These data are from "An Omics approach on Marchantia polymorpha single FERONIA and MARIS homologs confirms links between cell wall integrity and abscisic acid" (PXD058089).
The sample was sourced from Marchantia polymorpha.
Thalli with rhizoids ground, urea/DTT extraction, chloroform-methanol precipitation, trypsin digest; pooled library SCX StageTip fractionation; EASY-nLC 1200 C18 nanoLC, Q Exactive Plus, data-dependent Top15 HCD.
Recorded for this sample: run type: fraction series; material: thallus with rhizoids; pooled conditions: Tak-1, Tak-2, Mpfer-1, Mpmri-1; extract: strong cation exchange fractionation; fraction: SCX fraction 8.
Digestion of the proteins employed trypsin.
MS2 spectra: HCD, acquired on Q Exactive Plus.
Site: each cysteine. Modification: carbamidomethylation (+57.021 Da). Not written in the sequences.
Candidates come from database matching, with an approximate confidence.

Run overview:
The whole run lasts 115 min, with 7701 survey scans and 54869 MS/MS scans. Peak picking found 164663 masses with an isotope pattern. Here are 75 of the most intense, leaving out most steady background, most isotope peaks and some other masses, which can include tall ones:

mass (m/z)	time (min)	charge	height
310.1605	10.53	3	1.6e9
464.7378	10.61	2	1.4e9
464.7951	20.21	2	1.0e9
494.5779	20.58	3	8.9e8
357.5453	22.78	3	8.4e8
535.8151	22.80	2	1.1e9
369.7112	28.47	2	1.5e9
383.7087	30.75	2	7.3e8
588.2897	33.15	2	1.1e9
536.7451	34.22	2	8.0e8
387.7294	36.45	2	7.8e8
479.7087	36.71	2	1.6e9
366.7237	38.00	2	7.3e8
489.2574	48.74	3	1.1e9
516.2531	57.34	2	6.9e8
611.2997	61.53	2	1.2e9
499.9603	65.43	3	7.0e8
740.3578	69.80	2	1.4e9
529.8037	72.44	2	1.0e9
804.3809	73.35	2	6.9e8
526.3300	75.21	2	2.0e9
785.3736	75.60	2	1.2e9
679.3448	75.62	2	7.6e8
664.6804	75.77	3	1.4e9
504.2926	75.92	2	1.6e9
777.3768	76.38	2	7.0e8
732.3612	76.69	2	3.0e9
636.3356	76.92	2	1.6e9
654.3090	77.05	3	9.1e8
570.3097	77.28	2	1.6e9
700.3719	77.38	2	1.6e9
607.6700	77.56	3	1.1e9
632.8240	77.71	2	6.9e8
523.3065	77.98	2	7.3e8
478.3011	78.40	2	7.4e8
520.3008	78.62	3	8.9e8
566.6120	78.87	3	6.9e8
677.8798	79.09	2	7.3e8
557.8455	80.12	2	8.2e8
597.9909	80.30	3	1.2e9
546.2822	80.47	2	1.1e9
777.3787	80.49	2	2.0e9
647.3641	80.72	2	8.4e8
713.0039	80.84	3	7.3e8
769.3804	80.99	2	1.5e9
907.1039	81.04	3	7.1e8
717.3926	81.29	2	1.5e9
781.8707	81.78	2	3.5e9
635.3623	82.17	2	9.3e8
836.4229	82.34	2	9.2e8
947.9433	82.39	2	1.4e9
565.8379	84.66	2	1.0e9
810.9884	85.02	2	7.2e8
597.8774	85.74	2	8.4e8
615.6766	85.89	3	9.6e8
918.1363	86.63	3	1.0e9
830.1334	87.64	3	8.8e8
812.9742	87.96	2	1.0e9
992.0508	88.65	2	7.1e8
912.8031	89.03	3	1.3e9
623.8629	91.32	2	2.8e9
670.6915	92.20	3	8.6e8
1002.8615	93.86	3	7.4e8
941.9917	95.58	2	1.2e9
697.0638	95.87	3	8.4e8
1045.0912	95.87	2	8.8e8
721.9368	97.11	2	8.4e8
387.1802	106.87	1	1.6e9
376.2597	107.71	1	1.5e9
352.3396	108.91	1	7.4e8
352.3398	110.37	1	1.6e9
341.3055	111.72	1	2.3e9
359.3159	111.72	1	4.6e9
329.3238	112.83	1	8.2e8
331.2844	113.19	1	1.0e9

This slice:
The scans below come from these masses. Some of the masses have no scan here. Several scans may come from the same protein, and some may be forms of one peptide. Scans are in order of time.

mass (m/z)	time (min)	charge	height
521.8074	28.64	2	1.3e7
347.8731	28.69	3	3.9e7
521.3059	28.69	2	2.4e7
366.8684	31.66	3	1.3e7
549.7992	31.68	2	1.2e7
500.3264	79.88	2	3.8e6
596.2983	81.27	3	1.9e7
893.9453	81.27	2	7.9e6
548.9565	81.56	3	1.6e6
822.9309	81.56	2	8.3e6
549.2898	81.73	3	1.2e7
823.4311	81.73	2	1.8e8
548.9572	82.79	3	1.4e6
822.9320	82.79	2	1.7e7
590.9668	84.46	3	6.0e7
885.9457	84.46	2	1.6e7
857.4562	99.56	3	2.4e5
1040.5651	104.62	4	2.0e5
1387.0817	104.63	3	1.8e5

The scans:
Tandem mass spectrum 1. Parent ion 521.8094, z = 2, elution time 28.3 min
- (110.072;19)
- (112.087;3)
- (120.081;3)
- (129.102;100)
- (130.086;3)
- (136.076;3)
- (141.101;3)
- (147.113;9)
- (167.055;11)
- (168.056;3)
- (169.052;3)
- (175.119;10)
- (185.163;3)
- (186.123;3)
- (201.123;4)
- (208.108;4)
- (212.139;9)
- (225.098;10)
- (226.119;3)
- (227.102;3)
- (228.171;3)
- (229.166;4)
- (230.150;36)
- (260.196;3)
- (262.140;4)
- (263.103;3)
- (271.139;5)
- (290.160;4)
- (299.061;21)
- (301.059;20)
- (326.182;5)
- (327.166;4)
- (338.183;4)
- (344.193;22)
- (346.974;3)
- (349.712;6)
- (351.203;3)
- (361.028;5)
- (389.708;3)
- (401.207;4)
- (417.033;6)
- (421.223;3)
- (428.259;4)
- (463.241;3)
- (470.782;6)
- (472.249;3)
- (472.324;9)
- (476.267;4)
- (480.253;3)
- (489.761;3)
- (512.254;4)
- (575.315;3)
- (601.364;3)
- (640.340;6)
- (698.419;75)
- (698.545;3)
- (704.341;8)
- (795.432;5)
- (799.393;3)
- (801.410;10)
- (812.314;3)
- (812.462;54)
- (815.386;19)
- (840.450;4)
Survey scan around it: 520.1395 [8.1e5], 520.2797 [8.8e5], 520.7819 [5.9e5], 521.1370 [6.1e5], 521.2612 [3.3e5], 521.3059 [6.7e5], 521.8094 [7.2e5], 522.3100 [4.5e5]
Fragment assignments: y1 +R at 175.119, y4 +AII at 472.324, y5 +E at 601.364, y6 +P at 698.419, y6²⁺ at 349.712, y7 +N at 812.462, y8²⁺ +K at 470.782, b2 +TK at 230.150, b3 +N at 344.193, y7-NH3 at 795.432, b2-H2O at 212.139, b3-H2O at 326.182, b3-NH3 at 327.166, immonium R-NH3 at 112.087
Interpretation: TKNPEAIIR as its M+1 isotope
Confidence in the match: 99%
Alternatives: none
Source protein: Uncharacterized protein (AXG93_673s1540, A0A176WIM3)

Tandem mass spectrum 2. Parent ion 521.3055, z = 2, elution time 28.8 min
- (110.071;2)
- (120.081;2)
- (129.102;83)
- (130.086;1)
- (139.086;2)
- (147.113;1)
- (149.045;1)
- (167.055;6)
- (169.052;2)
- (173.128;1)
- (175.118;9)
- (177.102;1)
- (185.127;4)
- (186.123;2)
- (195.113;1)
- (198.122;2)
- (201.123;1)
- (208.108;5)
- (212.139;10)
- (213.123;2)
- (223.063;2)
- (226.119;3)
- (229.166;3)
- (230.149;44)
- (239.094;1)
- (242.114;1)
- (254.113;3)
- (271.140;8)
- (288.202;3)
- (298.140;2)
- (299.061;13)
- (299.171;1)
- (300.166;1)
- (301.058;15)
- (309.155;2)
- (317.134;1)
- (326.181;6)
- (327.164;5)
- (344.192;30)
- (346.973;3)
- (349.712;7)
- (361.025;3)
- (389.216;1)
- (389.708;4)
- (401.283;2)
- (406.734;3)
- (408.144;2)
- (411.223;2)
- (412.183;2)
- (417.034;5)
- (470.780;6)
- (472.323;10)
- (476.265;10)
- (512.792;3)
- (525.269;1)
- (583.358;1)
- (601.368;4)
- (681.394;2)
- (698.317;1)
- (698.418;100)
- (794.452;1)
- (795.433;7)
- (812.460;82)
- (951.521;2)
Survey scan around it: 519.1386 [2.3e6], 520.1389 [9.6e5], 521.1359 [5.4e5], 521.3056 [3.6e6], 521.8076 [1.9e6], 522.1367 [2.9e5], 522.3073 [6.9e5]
Fragment assignments: y1 +R at 175.118, y2 +I at 288.202, y3 +I at 401.283, y4 +A at 472.323, y5 +E at 601.368, y6 +P at 698.418, y6²⁺ at 349.712, y7 +N at 812.460, y7²⁺ at 406.734, y8²⁺ +K at 470.780, b2 +TK at 230.149, b3 +N at 344.192, y5-H2O at 583.358, y6-NH3 at 681.394, y7-H2O at 794.452, y7-NH3 at 795.433, b2-H2O at 212.139, b2-NH3 at 213.123, b3-H2O at 326.181, b3-NH3 at 327.164, prec-NH3²⁺ at 512.792, internal-AI at 185.127, internal-PEA at 298.140, internal-PEAI at 411.223, internal-NPEA at 412.183
Interpretation: TKNPEAIIR
Confidence in the match: 99%
Alternatives: none
Source protein: Uncharacterized protein (AXG93_673s1540, A0A176WIM3)

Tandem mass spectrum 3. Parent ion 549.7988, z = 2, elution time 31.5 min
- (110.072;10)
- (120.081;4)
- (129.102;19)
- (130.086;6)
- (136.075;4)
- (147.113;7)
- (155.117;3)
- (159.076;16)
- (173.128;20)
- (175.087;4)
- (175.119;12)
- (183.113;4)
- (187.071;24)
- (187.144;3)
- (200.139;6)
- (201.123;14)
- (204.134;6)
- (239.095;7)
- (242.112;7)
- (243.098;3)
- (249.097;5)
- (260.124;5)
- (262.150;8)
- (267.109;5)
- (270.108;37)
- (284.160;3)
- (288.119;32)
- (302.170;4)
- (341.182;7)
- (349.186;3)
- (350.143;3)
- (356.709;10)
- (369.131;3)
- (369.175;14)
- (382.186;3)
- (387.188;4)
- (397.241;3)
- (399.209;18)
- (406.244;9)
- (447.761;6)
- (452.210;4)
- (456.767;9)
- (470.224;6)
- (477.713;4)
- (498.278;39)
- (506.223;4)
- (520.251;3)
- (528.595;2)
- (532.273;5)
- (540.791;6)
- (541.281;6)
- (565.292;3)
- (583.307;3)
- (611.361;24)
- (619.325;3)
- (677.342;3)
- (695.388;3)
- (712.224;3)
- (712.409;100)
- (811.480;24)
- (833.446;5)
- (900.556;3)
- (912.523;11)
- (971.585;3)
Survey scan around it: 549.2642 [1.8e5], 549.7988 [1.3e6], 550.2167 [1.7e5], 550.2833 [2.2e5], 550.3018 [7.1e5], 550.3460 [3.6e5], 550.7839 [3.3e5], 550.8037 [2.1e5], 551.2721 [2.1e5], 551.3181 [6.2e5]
Fragment assignments: y1 +R at 175.119, y2 +S at 262.150, y3 +H at 399.209, y4 +V at 498.278, y5 +I at 611.361, y6 +T at 712.409, y6²⁺ at 356.709, y7 +V at 811.480, y7²⁺ at 406.244, y8 +T at 912.523, y8²⁺ at 456.767, b2 +DA at 187.071, b3 +T at 288.119, b4 +V at 387.188, y3-NH3 at 382.186, y6-NH3 at 695.388, y7-H2O²⁺ at 397.241, y8-H2O²⁺ at 447.761, b3-H2O at 270.108, b4-H2O at 369.175, b5-H2O at 470.224, b6-H2O at 583.307, a2 at 159.076, a3 at 260.124, prec-H2O²⁺ at 540.791, prec-NH3²⁺ at 541.281, internal-TV-CO at 173.128, internal-TV-H2O at 183.113, internal-TV at 201.123, internal-TVT-H2O at 284.160, internal-TVT at 302.170, immonium H at 110.072
Interpretation: DATVTIVHSR
Confidence in the match: 99%
Alternatives: none
Source protein: Uncharacterized protein (AXG93_673s1540, A0A176WIM3)

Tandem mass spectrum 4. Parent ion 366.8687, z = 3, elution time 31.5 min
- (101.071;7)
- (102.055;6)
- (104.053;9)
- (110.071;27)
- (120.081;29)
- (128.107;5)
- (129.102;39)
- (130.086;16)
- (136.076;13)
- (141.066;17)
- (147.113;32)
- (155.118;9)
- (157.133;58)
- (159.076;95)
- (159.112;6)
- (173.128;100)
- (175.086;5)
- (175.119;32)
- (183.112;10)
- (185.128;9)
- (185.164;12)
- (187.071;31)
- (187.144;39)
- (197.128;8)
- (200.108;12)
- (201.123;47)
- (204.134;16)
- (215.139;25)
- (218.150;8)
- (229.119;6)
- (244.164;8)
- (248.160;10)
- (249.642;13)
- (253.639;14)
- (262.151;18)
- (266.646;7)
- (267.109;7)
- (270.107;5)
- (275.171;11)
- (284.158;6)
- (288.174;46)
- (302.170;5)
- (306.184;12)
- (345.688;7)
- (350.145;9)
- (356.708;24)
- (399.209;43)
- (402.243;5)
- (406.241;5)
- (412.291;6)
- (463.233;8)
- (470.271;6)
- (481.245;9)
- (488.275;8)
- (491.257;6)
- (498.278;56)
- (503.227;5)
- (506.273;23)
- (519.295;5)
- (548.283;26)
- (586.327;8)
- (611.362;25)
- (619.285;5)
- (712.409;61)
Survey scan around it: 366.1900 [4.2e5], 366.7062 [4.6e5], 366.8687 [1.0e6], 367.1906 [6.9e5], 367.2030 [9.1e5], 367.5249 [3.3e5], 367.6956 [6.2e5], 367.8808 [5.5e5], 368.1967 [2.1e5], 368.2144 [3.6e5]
The same neutral mass as scan 3, at another charge and at about the same time. Recurring here: scan 3's y1, y2, y3, y4, y5, y6, y6²⁺ and y7²⁺.
Fragment assignments: y1 +R at 175.119, y2 +S at 262.151, y3 +H at 399.209, y3²⁺ at 200.108, y4 +V at 498.278, y4²⁺ at 249.642, y5 +I at 611.362, y5²⁺ at 306.184, y6 +T at 712.409, y6²⁺ at 356.708, y7²⁺ +V at 406.241, b2 +DA at 187.071, b3-H2O at 270.107, a2 at 159.076, internal-TVT-H2O at 284.158, internal-TVT at 302.170, immonium H at 110.071
Interpretation: DATVTIVHSR
Confidence in the match: 99%
Alternatives: none
Source protein: Uncharacterized protein (AXG93_673s1540, A0A176WIM3)

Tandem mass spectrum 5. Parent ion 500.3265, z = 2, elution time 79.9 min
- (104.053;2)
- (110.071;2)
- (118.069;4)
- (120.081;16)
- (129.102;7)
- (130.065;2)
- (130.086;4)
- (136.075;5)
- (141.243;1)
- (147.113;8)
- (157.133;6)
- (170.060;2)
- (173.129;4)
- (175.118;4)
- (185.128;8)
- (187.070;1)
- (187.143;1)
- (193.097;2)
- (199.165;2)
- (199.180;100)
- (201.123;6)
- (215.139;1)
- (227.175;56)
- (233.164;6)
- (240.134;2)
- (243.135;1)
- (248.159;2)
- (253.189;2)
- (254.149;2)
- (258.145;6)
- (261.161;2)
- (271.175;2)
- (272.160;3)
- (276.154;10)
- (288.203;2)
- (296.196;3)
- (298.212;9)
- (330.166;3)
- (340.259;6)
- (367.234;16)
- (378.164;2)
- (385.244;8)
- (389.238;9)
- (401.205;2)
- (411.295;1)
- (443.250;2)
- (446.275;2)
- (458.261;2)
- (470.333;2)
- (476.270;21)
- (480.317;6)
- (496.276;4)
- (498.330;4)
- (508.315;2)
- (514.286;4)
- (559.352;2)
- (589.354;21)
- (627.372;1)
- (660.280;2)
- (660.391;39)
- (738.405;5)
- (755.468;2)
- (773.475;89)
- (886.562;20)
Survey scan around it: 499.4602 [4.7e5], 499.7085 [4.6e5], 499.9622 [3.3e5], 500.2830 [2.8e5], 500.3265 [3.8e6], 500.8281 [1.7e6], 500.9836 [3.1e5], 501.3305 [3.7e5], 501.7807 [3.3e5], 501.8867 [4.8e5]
Fragment assignments: y1 +K at 147.113, y2 +E at 276.154, y3 +I at 389.238, y4 +S at 476.270, y5 +I at 589.354, y6 +A at 660.391, y7 +L at 773.475, y8 +L at 886.562, b2 +IL at 227.175, b3 +L at 340.259, b4 +A at 411.295, y1-H2O at 129.102, y1-NH3 at 130.086, y2-H2O at 258.145, y4-H2O at 458.261, y7-H2O at 755.468, a2 at 199.180, internal-LA-CO at 157.133, internal-IS-CO at 173.129, internal-LA at 185.128, internal-IS at 201.123, internal-IE-CO at 215.139, internal-IE at 243.135, internal-AIS-H2O at 254.149, internal-AIS at 272.160, internal-LLA at 298.212, internal-SIE at 330.166, internal-LAIS at 385.244, internal-ISIE at 443.250
Interpretation: ILLAISIEK
Confidence in the match: 99%
Alternatives: none
Source protein: Uncharacterized protein (AXG93_673s1540, A0A176WIM3)

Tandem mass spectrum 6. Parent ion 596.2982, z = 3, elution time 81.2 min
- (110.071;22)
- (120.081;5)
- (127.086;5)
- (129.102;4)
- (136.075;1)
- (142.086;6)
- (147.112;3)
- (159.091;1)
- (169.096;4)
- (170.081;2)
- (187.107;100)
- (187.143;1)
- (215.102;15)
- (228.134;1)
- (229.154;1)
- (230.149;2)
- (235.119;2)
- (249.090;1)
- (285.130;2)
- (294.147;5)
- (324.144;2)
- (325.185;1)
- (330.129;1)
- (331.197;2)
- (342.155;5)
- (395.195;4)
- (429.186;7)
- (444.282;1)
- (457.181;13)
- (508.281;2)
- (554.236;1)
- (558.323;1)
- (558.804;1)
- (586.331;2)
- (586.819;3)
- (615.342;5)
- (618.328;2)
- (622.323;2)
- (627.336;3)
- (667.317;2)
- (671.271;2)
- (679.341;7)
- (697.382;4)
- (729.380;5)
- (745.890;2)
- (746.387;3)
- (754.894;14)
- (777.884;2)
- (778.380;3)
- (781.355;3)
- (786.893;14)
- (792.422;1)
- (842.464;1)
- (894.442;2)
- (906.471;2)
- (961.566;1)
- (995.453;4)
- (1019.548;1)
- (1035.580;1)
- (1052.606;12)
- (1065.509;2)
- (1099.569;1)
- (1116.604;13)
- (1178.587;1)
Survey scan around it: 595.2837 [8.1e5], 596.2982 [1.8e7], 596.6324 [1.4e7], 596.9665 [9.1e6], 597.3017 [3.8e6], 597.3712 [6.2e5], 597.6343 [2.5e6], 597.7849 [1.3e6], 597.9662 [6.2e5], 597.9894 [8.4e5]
Fragment assignments: y1 +K at 147.112, y2 +M(+15.99) at 294.147, y3 +T at 395.195, y4 +L at 508.281, y5 +N at 622.323, y6 +G at 679.341, y7 +I at 792.422, y8 +N at 906.471, y9 +L at 1019.548, y10 +P at 1116.604, y10²⁺ at 558.804, y11²⁺ +H at 627.336, y13²⁺ +GF at 729.380, y14²⁺ +D at 786.893, b2 +DV at 215.102, b3 +D at 330.129, b6 +GFH at 671.271, b9 +PLN at 995.453, y1-H2O at 129.102, y2-CH4SO at 230.149, y3-CH4SO at 331.197, y4-CH4SO at 444.282, y5-CH4SO at 558.323, y6-CH4SO at 615.342, y8-CH4SO at 842.464, y10-CH4SO at 1052.606, y10-NH3 at 1099.569, y11-H2O²⁺ at 618.328, y13-CH4SO²⁺ at 697.382, y14-CH4SO²⁺ at 754.894, y14-H2O²⁺ at 777.884, y14-NH3²⁺ at 778.380, a2 at 187.107, internal-LN at 228.134, internal-HP at 235.119, internal-TM(+15.99) at 249.090, internal-PLN at 325.185, internal-GFH at 342.155, internal-DGFH at 457.181, immonium H at 110.071, immonium F at 120.081
Interpretation: DVDGFHPLNIGNLTM(+15.99)K
Confidence in the match: 99%
Alternatives: none
Source protein: Uncharacterized protein (AXG93_673s1540, A0A176WIM3)

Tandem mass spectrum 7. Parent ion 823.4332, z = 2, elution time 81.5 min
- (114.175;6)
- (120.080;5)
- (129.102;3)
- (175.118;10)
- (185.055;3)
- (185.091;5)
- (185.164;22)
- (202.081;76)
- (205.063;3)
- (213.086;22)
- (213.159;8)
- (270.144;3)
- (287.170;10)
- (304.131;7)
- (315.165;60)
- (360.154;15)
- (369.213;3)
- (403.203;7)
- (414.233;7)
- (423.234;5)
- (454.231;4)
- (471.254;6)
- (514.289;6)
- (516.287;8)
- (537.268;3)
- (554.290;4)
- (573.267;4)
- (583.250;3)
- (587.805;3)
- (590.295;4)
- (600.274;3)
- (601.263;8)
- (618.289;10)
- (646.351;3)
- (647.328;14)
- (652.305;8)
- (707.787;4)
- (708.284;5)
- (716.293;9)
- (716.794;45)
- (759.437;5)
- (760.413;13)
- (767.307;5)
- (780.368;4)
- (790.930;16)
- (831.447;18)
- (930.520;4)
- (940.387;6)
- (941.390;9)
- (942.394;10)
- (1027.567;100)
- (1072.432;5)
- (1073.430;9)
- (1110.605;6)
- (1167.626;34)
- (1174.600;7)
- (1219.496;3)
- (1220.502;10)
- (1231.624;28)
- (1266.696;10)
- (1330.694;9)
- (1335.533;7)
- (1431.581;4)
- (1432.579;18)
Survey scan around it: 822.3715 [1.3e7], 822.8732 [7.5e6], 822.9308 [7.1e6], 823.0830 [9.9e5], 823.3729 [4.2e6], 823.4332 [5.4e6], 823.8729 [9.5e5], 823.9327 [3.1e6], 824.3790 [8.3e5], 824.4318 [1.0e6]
Fragment assignments: y1 +R at 175.118, y3 +NN at 403.203, y4 +L at 516.287, y5 +M at 647.328, y6 +L at 760.413, y7 +A at 831.447, y8 +V at 930.520, y9 +P at 1027.567, y9²⁺ at 514.289, y10 +M(+15.99) at 1174.600, y10²⁺ at 587.805, y11 +G at 1231.624, y12 +V at 1330.694, b2 +SN at 202.081, b3 +I at 315.165, b4 +V at 414.233, b5 +G at 471.254, b6 +M(+15.99) at 618.289, y10-CH4SO at 1110.605, y11-CH4SO at 1167.626, y12-CH4SO at 1266.696, b2-NH3 at 185.055, b5-NH3 at 454.231, b6-CH4SO at 554.290, b6-H2O at 600.274, b6-NH3 at 601.263, a3 at 287.170, a6 at 590.295, prec-CH4SO²⁺ at 790.930, internal-IV-CO at 185.164, internal-GM(+15.99) at 205.063, internal-IV at 213.159, internal-VGM(+15.99) at 304.131
Interpretation: SNIVGM(+15.99)PVALMLNNR as its M+1 isotope
Confidence in the match: 99%
Alternatives: none
Source protein: Uncharacterized protein (AXG93_673s1540, A0A176WIM3)

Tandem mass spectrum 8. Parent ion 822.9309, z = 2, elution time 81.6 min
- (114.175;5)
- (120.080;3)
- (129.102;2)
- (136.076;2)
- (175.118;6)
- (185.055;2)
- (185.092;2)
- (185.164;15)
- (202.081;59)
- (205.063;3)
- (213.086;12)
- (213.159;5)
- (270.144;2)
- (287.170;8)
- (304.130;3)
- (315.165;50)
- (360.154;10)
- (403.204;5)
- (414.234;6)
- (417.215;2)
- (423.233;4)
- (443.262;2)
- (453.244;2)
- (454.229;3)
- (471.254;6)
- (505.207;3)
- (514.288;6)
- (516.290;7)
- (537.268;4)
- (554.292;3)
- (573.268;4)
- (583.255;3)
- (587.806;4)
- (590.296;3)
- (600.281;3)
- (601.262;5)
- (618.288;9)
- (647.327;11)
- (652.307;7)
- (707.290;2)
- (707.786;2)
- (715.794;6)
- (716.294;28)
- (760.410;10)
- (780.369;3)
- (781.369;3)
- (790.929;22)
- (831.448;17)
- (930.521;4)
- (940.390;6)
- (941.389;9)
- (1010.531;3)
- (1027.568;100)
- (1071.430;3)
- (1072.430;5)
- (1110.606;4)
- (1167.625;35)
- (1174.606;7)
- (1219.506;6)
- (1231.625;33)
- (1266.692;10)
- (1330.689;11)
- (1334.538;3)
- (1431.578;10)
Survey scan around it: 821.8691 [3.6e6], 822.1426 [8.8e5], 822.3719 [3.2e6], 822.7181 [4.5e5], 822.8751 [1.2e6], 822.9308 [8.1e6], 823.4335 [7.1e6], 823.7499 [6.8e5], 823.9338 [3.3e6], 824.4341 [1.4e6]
Fragment assignments: y1 +R at 175.118, y3 +NN at 403.204, y4 +L at 516.290, y5 +M at 647.327, y6 +L at 760.410, y7 +A at 831.448, y8 +V at 930.521, y9 +P at 1027.568, y9²⁺ at 514.288, y10 +M(+15.99) at 1174.606, y10²⁺ at 587.806, y11 +G at 1231.625, y12 +V at 1330.689, b2 +SN at 202.081, b3 +I at 315.165, b4 +V at 414.234, b5 +G at 471.254, b6 +M(+15.99) at 618.288, y10-CH4SO at 1110.606, y11-CH4SO at 1167.625, y12-CH4SO at 1266.692, b2-NH3 at 185.055, b5-H2O at 453.244, b5-NH3 at 454.229, b6-CH4SO at 554.292, b6-H2O at 600.281, b6-NH3 at 601.262, a3 at 287.170, a5 at 443.262, a6 at 590.296, prec-CH4SO²⁺ at 790.929, internal-IV-CO at 185.164, internal-GM(+15.99) at 205.063, internal-IV at 213.159, internal-VGM(+15.99) at 304.130, internal-IVGM(+15.99) at 417.215
Interpretation: SNIVGM(+15.99)PVALMLNNR
Confidence in the match: 99%
Alternatives: none
Source protein: Uncharacterized protein (AXG93_673s1540, A0A176WIM3)

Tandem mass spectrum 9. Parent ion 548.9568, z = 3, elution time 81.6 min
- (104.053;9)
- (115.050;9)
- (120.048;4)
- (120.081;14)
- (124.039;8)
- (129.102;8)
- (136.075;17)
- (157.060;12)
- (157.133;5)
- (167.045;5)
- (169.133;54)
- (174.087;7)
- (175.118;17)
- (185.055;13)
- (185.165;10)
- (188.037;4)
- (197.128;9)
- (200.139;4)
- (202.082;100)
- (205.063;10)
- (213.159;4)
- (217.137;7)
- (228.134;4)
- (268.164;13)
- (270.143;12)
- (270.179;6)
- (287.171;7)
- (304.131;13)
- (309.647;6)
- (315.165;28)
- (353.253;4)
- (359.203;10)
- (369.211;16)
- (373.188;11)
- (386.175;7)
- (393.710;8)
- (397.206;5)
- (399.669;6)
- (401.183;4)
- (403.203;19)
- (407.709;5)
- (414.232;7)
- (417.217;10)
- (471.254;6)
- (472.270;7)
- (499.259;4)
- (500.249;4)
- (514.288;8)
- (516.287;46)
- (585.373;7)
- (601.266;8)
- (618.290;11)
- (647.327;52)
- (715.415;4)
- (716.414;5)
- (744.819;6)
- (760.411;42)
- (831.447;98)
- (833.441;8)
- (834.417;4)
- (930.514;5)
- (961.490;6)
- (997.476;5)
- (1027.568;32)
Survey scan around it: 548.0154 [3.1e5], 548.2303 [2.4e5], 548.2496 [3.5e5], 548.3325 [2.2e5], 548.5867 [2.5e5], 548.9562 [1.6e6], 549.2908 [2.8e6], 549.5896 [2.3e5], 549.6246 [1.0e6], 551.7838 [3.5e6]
Same neutral mass as scan 8, in a different charge state and at about the same time. Recurring here: scan 8's y3, y4, y5, y6, y7, y8, y9 and y9²⁺.
Fragment assignments: y1 +R at 175.118, y3 +NN at 403.203, y4 +L at 516.287, y5 +M at 647.327, y6 +L at 760.411, y7 +A at 831.447, y8 +V at 930.514, y9 +P at 1027.568, y9²⁺ at 514.288, b2 +SN at 202.082, b3 +I at 315.165, b4 +V at 414.232, b5 +G at 471.254, b6 +M(+15.99) at 618.290, y3-NH3 at 386.175, y4-NH3 at 499.259, b2-NH3 at 185.055, b4-NH3 at 397.206, b6-NH3 at 601.266, a2 at 174.087, a3 at 287.171, internal-PV-CO at 169.133, internal-IV-CO at 185.165, internal-PV at 197.128, internal-NI-CO at 200.139, internal-GM(+15.99) at 205.063, internal-IV at 213.159, internal-NI at 228.134, internal-PVA at 268.164, internal-IVG at 270.179, internal-VGM(+15.99) at 304.131, internal-VGM(+15.99)P at 401.183, internal-IVGM(+15.99) at 417.217, immonium M at 104.053
Interpretation: SNIVGM(+15.99)PVALMLNNR
Confidence in the match: 99%
Alternatives: none
Source protein: Uncharacterized protein (AXG93_673s1540, A0A176WIM3)

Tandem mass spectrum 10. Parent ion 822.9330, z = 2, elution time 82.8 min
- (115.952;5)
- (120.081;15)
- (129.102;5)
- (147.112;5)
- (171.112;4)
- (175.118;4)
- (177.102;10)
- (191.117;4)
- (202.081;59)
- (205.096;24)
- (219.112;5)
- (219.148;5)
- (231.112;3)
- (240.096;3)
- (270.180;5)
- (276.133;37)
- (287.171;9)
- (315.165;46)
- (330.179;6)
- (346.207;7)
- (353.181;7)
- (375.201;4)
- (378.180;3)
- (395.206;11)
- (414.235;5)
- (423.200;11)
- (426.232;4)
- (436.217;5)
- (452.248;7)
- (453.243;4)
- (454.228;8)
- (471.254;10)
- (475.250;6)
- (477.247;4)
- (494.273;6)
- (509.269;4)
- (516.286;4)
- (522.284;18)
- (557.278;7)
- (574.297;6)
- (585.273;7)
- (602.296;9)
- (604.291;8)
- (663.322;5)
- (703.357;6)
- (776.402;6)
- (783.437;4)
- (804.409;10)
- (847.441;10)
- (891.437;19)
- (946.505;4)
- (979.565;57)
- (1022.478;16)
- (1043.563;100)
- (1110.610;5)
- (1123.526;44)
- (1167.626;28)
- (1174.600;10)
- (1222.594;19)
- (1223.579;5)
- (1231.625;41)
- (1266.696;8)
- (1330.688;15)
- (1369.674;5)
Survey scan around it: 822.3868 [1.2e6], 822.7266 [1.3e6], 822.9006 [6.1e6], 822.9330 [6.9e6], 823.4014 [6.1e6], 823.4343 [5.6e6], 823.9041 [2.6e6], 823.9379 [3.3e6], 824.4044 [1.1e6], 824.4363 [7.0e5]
The same neutral mass as scan 9, at another charge. A modification may sit on another residue here, which would move the fragments between the two sites. Recurring here: scan 9's b2, b3, b4, b5, y1 and y4.
Fragment assignments: y1 +R at 175.118, y4 +LNN at 516.286, y5 +M(+15.99) at 663.322, y6 +L at 776.402, y7 +A at 847.441, y8 +V at 946.505, y9 +P at 1043.563, y9²⁺ at 522.284, y10 +M at 1174.600, y11 +G at 1231.625, y12 +V at 1330.688, b2 +SN at 202.081, b3 +I at 315.165, b4 +V at 414.235, b5 +G at 471.254, b6 +M at 602.296, y9-CH4SO at 979.565, y10-CH4SO at 1110.610, y11-CH4SO at 1167.626, y12-CH4SO at 1266.696, b5-H2O at 453.243, b5-NH3 at 454.228, b6-NH3 at 585.273, a3 at 287.171, a6 at 574.297, internal-VA at 171.112, internal-IVG at 270.180
Interpretation: SNIVGMPVALM(+15.99)LNNR
Confidence in the match: 99%
Alternatives: none
Source protein: Uncharacterized protein (AXG93_673s1540, A0A176WIM3)
Probable second peptide in the scan: GFAFVTMSTVEEAQK, 2+, precursor 822.90. Ions: y1 at 147.112, b2 at 205.096, b3 at 276.133, y3 at 346.207, b4 at 423.200, y4 at 475.250, y5 at 604.291, y6 at 703.357, y7 at 804.409, y8 at 891.437, y9 at 1022.478, y10 at 1123.526, y11 at 1222.594

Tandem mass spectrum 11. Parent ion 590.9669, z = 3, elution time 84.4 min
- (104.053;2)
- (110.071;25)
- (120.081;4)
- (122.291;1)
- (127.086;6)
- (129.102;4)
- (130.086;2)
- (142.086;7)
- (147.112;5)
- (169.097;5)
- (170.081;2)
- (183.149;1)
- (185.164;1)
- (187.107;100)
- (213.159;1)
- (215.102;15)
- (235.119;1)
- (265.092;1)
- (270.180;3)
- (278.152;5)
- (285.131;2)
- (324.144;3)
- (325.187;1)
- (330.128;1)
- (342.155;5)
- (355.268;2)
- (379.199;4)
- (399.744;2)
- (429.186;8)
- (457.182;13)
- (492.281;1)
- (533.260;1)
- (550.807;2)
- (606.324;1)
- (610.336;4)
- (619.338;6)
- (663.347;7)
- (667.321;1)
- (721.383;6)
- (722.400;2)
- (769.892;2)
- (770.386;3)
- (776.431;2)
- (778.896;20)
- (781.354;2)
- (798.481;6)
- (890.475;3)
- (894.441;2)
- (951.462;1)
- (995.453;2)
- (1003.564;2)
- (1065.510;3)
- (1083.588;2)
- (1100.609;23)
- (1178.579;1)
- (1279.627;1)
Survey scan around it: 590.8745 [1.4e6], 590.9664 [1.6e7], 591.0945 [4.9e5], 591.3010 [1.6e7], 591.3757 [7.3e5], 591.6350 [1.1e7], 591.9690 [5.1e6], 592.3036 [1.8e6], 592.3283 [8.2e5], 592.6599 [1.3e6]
Relative to scan 6, the neutral mass is about 15.99 Da lighter. The peaks in common include that scan's b2, b3, b9 and y1. Shifted by that mass: that scan's y2 to 278.152, y3 to 379.199, y4 to 492.281, y5 to 606.324, y6 to 663.347.
Fragment assignments: y1 +K at 147.112, y2 +M at 278.152, y3 +T at 379.199, y4 +L at 492.281, y5 +N at 606.324, y6 +G at 663.347, y7 +I at 776.431, y8 +N at 890.475, y9 +L at 1003.564, y10 +P at 1100.609, y10²⁺ at 550.807, y11²⁺ +H at 619.338, y13²⁺ +GF at 721.383, y14²⁺ +D at 778.896, b2 +DV at 215.102, b3 +D at 330.128, b9 at 995.453, y1-H2O at 129.102, y1-NH3 at 130.086, y10-NH3 at 1083.588, y11-H2O²⁺ at 610.336, y14-H2O²⁺ at 769.892, y14-NH3²⁺ at 770.386, a2 at 187.107, internal-HP at 235.119, internal-PLN at 325.187, internal-GFH at 342.155, internal-DGFH at 457.182, immonium M at 104.053, immonium H at 110.071, immonium F at 120.081
Interpretation: DVDGFHPLNIGNLTMK
Confidence in the match: 99%
Alternatives: none
Source protein: Uncharacterized protein (AXG93_673s1540, A0A176WIM3)

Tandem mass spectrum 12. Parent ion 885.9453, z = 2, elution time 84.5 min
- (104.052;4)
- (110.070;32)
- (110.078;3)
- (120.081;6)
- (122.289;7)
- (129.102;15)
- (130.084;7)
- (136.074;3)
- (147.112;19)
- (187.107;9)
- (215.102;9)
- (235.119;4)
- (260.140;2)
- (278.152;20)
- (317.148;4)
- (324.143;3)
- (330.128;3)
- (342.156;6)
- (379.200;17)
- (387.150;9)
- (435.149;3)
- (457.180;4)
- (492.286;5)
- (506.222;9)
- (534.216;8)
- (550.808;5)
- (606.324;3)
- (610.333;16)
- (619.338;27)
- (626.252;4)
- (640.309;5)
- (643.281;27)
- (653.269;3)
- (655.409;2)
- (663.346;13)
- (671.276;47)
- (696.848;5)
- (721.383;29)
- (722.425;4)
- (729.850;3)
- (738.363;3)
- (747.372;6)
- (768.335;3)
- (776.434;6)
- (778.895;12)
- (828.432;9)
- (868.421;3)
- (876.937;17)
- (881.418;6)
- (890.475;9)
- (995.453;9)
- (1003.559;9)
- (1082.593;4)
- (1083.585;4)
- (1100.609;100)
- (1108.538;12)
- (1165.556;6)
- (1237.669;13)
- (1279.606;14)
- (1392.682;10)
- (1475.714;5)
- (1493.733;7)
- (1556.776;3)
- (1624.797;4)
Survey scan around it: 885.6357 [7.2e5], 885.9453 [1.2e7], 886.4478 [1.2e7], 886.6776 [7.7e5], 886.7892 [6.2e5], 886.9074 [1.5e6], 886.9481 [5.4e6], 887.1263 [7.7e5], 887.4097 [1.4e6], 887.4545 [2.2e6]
The same neutral mass as scan 11, in a different charge state and at about the same time. Recurring here: scan 11's y7, y8, y9, y10, y10²⁺, y11²⁺, y13²⁺ and y14²⁺.
Fragment assignments: y1 +K at 147.112, y2 +M at 278.152, y3 +T at 379.200, y4 +L at 492.286, y5 +N at 606.324, y6 +G at 663.346, y7 +I at 776.434, y8 +N at 890.475, y9 +L at 1003.559, y10 +P at 1100.609, y10²⁺ at 550.808, y11 +H at 1237.669, y11²⁺ at 619.338, y13²⁺ +GF at 721.383, y14 +D at 1556.776, y14²⁺ at 778.895, y15²⁺ +V at 828.432, b2 +DV at 215.102, b3 +D at 330.128, b4 +G at 387.150, b5 +F at 534.216, b6 +H at 671.276, b7 +P at 768.335, b8 +L at 881.418, b9 +N at 995.453, b10 +I at 1108.538, b11 +G at 1165.556, b12 +N at 1279.606, b12²⁺ at 640.309, b13 +L at 1392.682, b13²⁺ at 696.848, b14 +T at 1493.733, b14²⁺ at 747.372, y1-H2O at 129.102, y1-NH3 at 130.084, y2-H2O at 260.140, y10-H2O at 1082.593, y10-NH3 at 1083.585, y11-H2O²⁺ at 610.333, b6-H2O at 653.269, b14-H2O at 1475.714, b14-H2O²⁺ at 738.363, a2 at 187.107, a5 at 506.222, a6 at 643.281, prec-H2O²⁺ at 876.937, internal-HP at 235.119, internal-GFH at 342.156, internal-DGFH at 457.180, immonium M at 104.052, immonium H at 110.070, immonium F at 120.081
Interpretation: DVDGFHPLNIGNLTMK
Confidence in the match: 99%
Alternatives: none
Source protein: Uncharacterized protein (AXG93_673s1540, A0A176WIM3)

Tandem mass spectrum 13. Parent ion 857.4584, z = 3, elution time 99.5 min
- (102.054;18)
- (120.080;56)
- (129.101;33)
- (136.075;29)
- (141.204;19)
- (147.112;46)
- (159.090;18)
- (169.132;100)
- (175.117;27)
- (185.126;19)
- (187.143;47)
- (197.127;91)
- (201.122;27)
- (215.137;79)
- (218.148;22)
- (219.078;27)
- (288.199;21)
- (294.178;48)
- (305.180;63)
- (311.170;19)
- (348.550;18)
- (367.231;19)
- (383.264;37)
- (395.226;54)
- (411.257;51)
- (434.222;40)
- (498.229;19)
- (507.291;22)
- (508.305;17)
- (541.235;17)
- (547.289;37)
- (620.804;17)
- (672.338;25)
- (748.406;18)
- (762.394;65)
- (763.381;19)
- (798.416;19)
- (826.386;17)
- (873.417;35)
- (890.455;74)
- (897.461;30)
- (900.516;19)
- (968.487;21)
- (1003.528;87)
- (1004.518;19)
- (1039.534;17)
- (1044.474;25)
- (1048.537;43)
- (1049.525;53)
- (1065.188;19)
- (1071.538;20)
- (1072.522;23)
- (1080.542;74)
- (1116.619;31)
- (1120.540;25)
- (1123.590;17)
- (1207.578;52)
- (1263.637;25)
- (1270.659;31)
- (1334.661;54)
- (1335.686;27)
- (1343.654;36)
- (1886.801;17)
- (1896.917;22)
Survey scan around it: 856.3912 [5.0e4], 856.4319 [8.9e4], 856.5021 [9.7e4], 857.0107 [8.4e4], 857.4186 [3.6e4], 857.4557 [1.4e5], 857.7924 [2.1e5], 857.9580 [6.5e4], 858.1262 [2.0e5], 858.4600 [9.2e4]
Fragment assignments: y1 +K at 147.112, y2 +A at 218.148, y3 +S at 305.180, y4 +E at 434.222, y7 +NTL at 762.394, y8 +Q at 890.455, y9 +L at 1003.528, y10 +L at 1116.619, y11 +M(+15.99) at 1263.637, y21²⁺ at 1080.542, b2 +IT at 215.137, b4 +PV at 411.257, b5 +P at 508.305, b12 at 1123.590, y1-H2O at 129.101, y2-NH3 at 201.122, y8-NH3 at 873.417, y21-H2O²⁺ at 1071.538, b2-H2O at 197.127, b3-H2O at 294.178, b11-H2O at 1004.518, a2 at 187.143, a4 at 383.264, internal-IA at 185.126, internal-AM(+15.99) at 219.078, internal-VPGG at 311.170, internal-TPVP at 395.226, internal-PVPGGV at 507.291, immonium E at 102.054
Interpretation: ITPVPGGVGPM(+15.99)TIAM(+15.99)LLQNTLESAK
Confidence in the match: 99%
Alternatives: none
Source protein: Uncharacterized protein (AXG93_673s1540, A0A176WIM3)

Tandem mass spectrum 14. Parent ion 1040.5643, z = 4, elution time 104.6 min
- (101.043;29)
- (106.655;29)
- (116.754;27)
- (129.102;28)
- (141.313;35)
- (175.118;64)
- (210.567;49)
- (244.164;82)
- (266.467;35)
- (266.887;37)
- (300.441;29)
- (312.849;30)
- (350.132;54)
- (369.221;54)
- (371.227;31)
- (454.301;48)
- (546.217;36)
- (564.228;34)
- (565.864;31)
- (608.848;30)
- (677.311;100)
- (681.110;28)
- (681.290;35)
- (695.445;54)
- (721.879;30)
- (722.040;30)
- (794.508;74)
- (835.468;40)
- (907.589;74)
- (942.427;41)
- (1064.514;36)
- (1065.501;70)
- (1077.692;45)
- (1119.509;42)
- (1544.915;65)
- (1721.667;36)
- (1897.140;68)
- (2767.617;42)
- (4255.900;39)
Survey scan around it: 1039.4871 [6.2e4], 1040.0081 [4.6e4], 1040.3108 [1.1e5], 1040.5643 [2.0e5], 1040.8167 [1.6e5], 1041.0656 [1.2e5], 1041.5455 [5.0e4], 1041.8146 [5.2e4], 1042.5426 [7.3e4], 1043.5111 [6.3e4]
Fragment assignments: y2 +PK at 244.164, y4 +PL at 454.301, y6 +QL at 695.445, y7 +V at 794.508, y8 +L at 907.589, y10 +GI at 1077.692, y14 at 1544.915, b3 +SFD at 350.132, b5 +VD at 564.228, b6 +L at 677.311, y1-H2O at 129.102, b5-H2O at 546.217
Interpretation: SFDVDLPATATEEEILDAVLALNANPEIQGILVQLPLPK as its M+2 isotope
Confidence in the match: 85%
Alternatives: none
Source protein: Uncharacterized protein (AXG93_673s1540, A0A176WIM3)

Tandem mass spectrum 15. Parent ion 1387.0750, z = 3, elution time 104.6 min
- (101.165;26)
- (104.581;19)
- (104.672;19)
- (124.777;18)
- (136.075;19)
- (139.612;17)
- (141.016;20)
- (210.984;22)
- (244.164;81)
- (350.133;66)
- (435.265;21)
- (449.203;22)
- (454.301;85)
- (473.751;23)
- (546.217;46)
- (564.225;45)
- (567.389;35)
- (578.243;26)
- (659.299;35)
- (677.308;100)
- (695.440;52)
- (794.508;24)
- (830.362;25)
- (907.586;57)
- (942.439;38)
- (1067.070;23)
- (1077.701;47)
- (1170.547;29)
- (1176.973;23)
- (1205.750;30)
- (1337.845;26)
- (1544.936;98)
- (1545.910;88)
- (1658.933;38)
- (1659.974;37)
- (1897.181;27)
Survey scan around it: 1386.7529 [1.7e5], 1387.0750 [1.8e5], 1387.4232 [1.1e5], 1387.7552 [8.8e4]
Fragment assignments: y2 +PK at 244.164, y4 +PL at 454.301, y5 +L at 567.389, y6 +Q at 695.440, y7 +V at 794.508, y8 +L at 907.586, y10 +GI at 1077.701, y11 +Q at 1205.750, y14 +PEI at 1544.936, y15 +N(+0.98) at 1659.974, b3 +SFD at 350.133, b4 +V at 449.203, b5 +D at 564.225, b6 +L at 677.308, b5-H2O at 546.217, b6-H2O at 659.299
Interpretation: SFDVDLPATATEEEILDAVLALNAN(+0.98)PEIQGILVQLPLPK as its M+1 isotope
Confidence in the match: 80%
Alternatives: SFDVDLPATATEEEILDAVLALN(+0.98)ANPEIQGILVQLPLPK as its M+1 isotope (prob. 10%)
Source protein: Uncharacterized protein (AXG93_673s1540, A0A176WIM3)

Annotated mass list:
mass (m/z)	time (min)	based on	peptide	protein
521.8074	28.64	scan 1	TKNPEAIIR as its M+1 isotope	Uncharacterized protein (A0A176WIM3)
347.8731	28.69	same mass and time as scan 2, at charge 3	TKNPEAIIR	Uncharacterized protein (A0A176WIM3)
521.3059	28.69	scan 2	TKNPEAIIR	Uncharacterized protein (A0A176WIM3)
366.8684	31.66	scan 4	DATVTIVHSR	Uncharacterized protein (A0A176WIM3)
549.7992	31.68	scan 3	DATVTIVHSR	Uncharacterized protein (A0A176WIM3)
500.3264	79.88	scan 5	ILLAISIEK	Uncharacterized protein (A0A176WIM3)
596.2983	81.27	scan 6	DVDGFHPLNIGNLTM(+15.99)K	Uncharacterized protein (A0A176WIM3)
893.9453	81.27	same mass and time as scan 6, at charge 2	DVDGFHPLNIGNLTM(+15.99)K	Uncharacterized protein (A0A176WIM3)
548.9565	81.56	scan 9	SNIVGM(+15.99)PVALMLNNR	Uncharacterized protein (A0A176WIM3)
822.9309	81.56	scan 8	SNIVGM(+15.99)PVALMLNNR	Uncharacterized protein (A0A176WIM3)
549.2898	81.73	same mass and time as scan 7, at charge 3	SNIVGM(+15.99)PVALMLNNR as its M+1 isotope	Uncharacterized protein (A0A176WIM3)
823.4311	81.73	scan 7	SNIVGM(+15.99)PVALMLNNR as its M+1 isotope	Uncharacterized protein (A0A176WIM3)
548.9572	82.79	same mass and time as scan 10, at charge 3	SNIVGMPVALM(+15.99)LNNR	Uncharacterized protein (A0A176WIM3)
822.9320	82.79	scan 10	SNIVGMPVALM(+15.99)LNNR	Uncharacterized protein (A0A176WIM3)
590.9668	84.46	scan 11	DVDGFHPLNIGNLTMK	Uncharacterized protein (A0A176WIM3)
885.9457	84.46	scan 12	DVDGFHPLNIGNLTMK	Uncharacterized protein (A0A176WIM3)
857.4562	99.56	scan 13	ITPVPGGVGPM(+15.99)TIAM(+15.99)LLQNTLESAK	Uncharacterized protein (A0A176WIM3)
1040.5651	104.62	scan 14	SFDVDLPATATEEEILDAVLALNANPEIQGILVQLPLPK as its M+2 isotope	Uncharacterized protein (A0A176WIM3)
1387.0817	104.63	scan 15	SFDVDLPATATEEEILDAVLALNAN(+0.98)PEIQGILVQLPLPK as its M+1 isotope (uncertain)	Uncharacterized protein (A0A176WIM3)

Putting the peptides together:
- Scans 1, 2, 3, 4, 5, 6, 7, 8, 9, 10, 11, 12, 13, 14 and 15: 7 peptides of Uncharacterized protein (AXG93_673s1540, A0A176WIM3). These scans cover residues 69-107, 114-138, 174-207 and 268-292 of its 299 residues.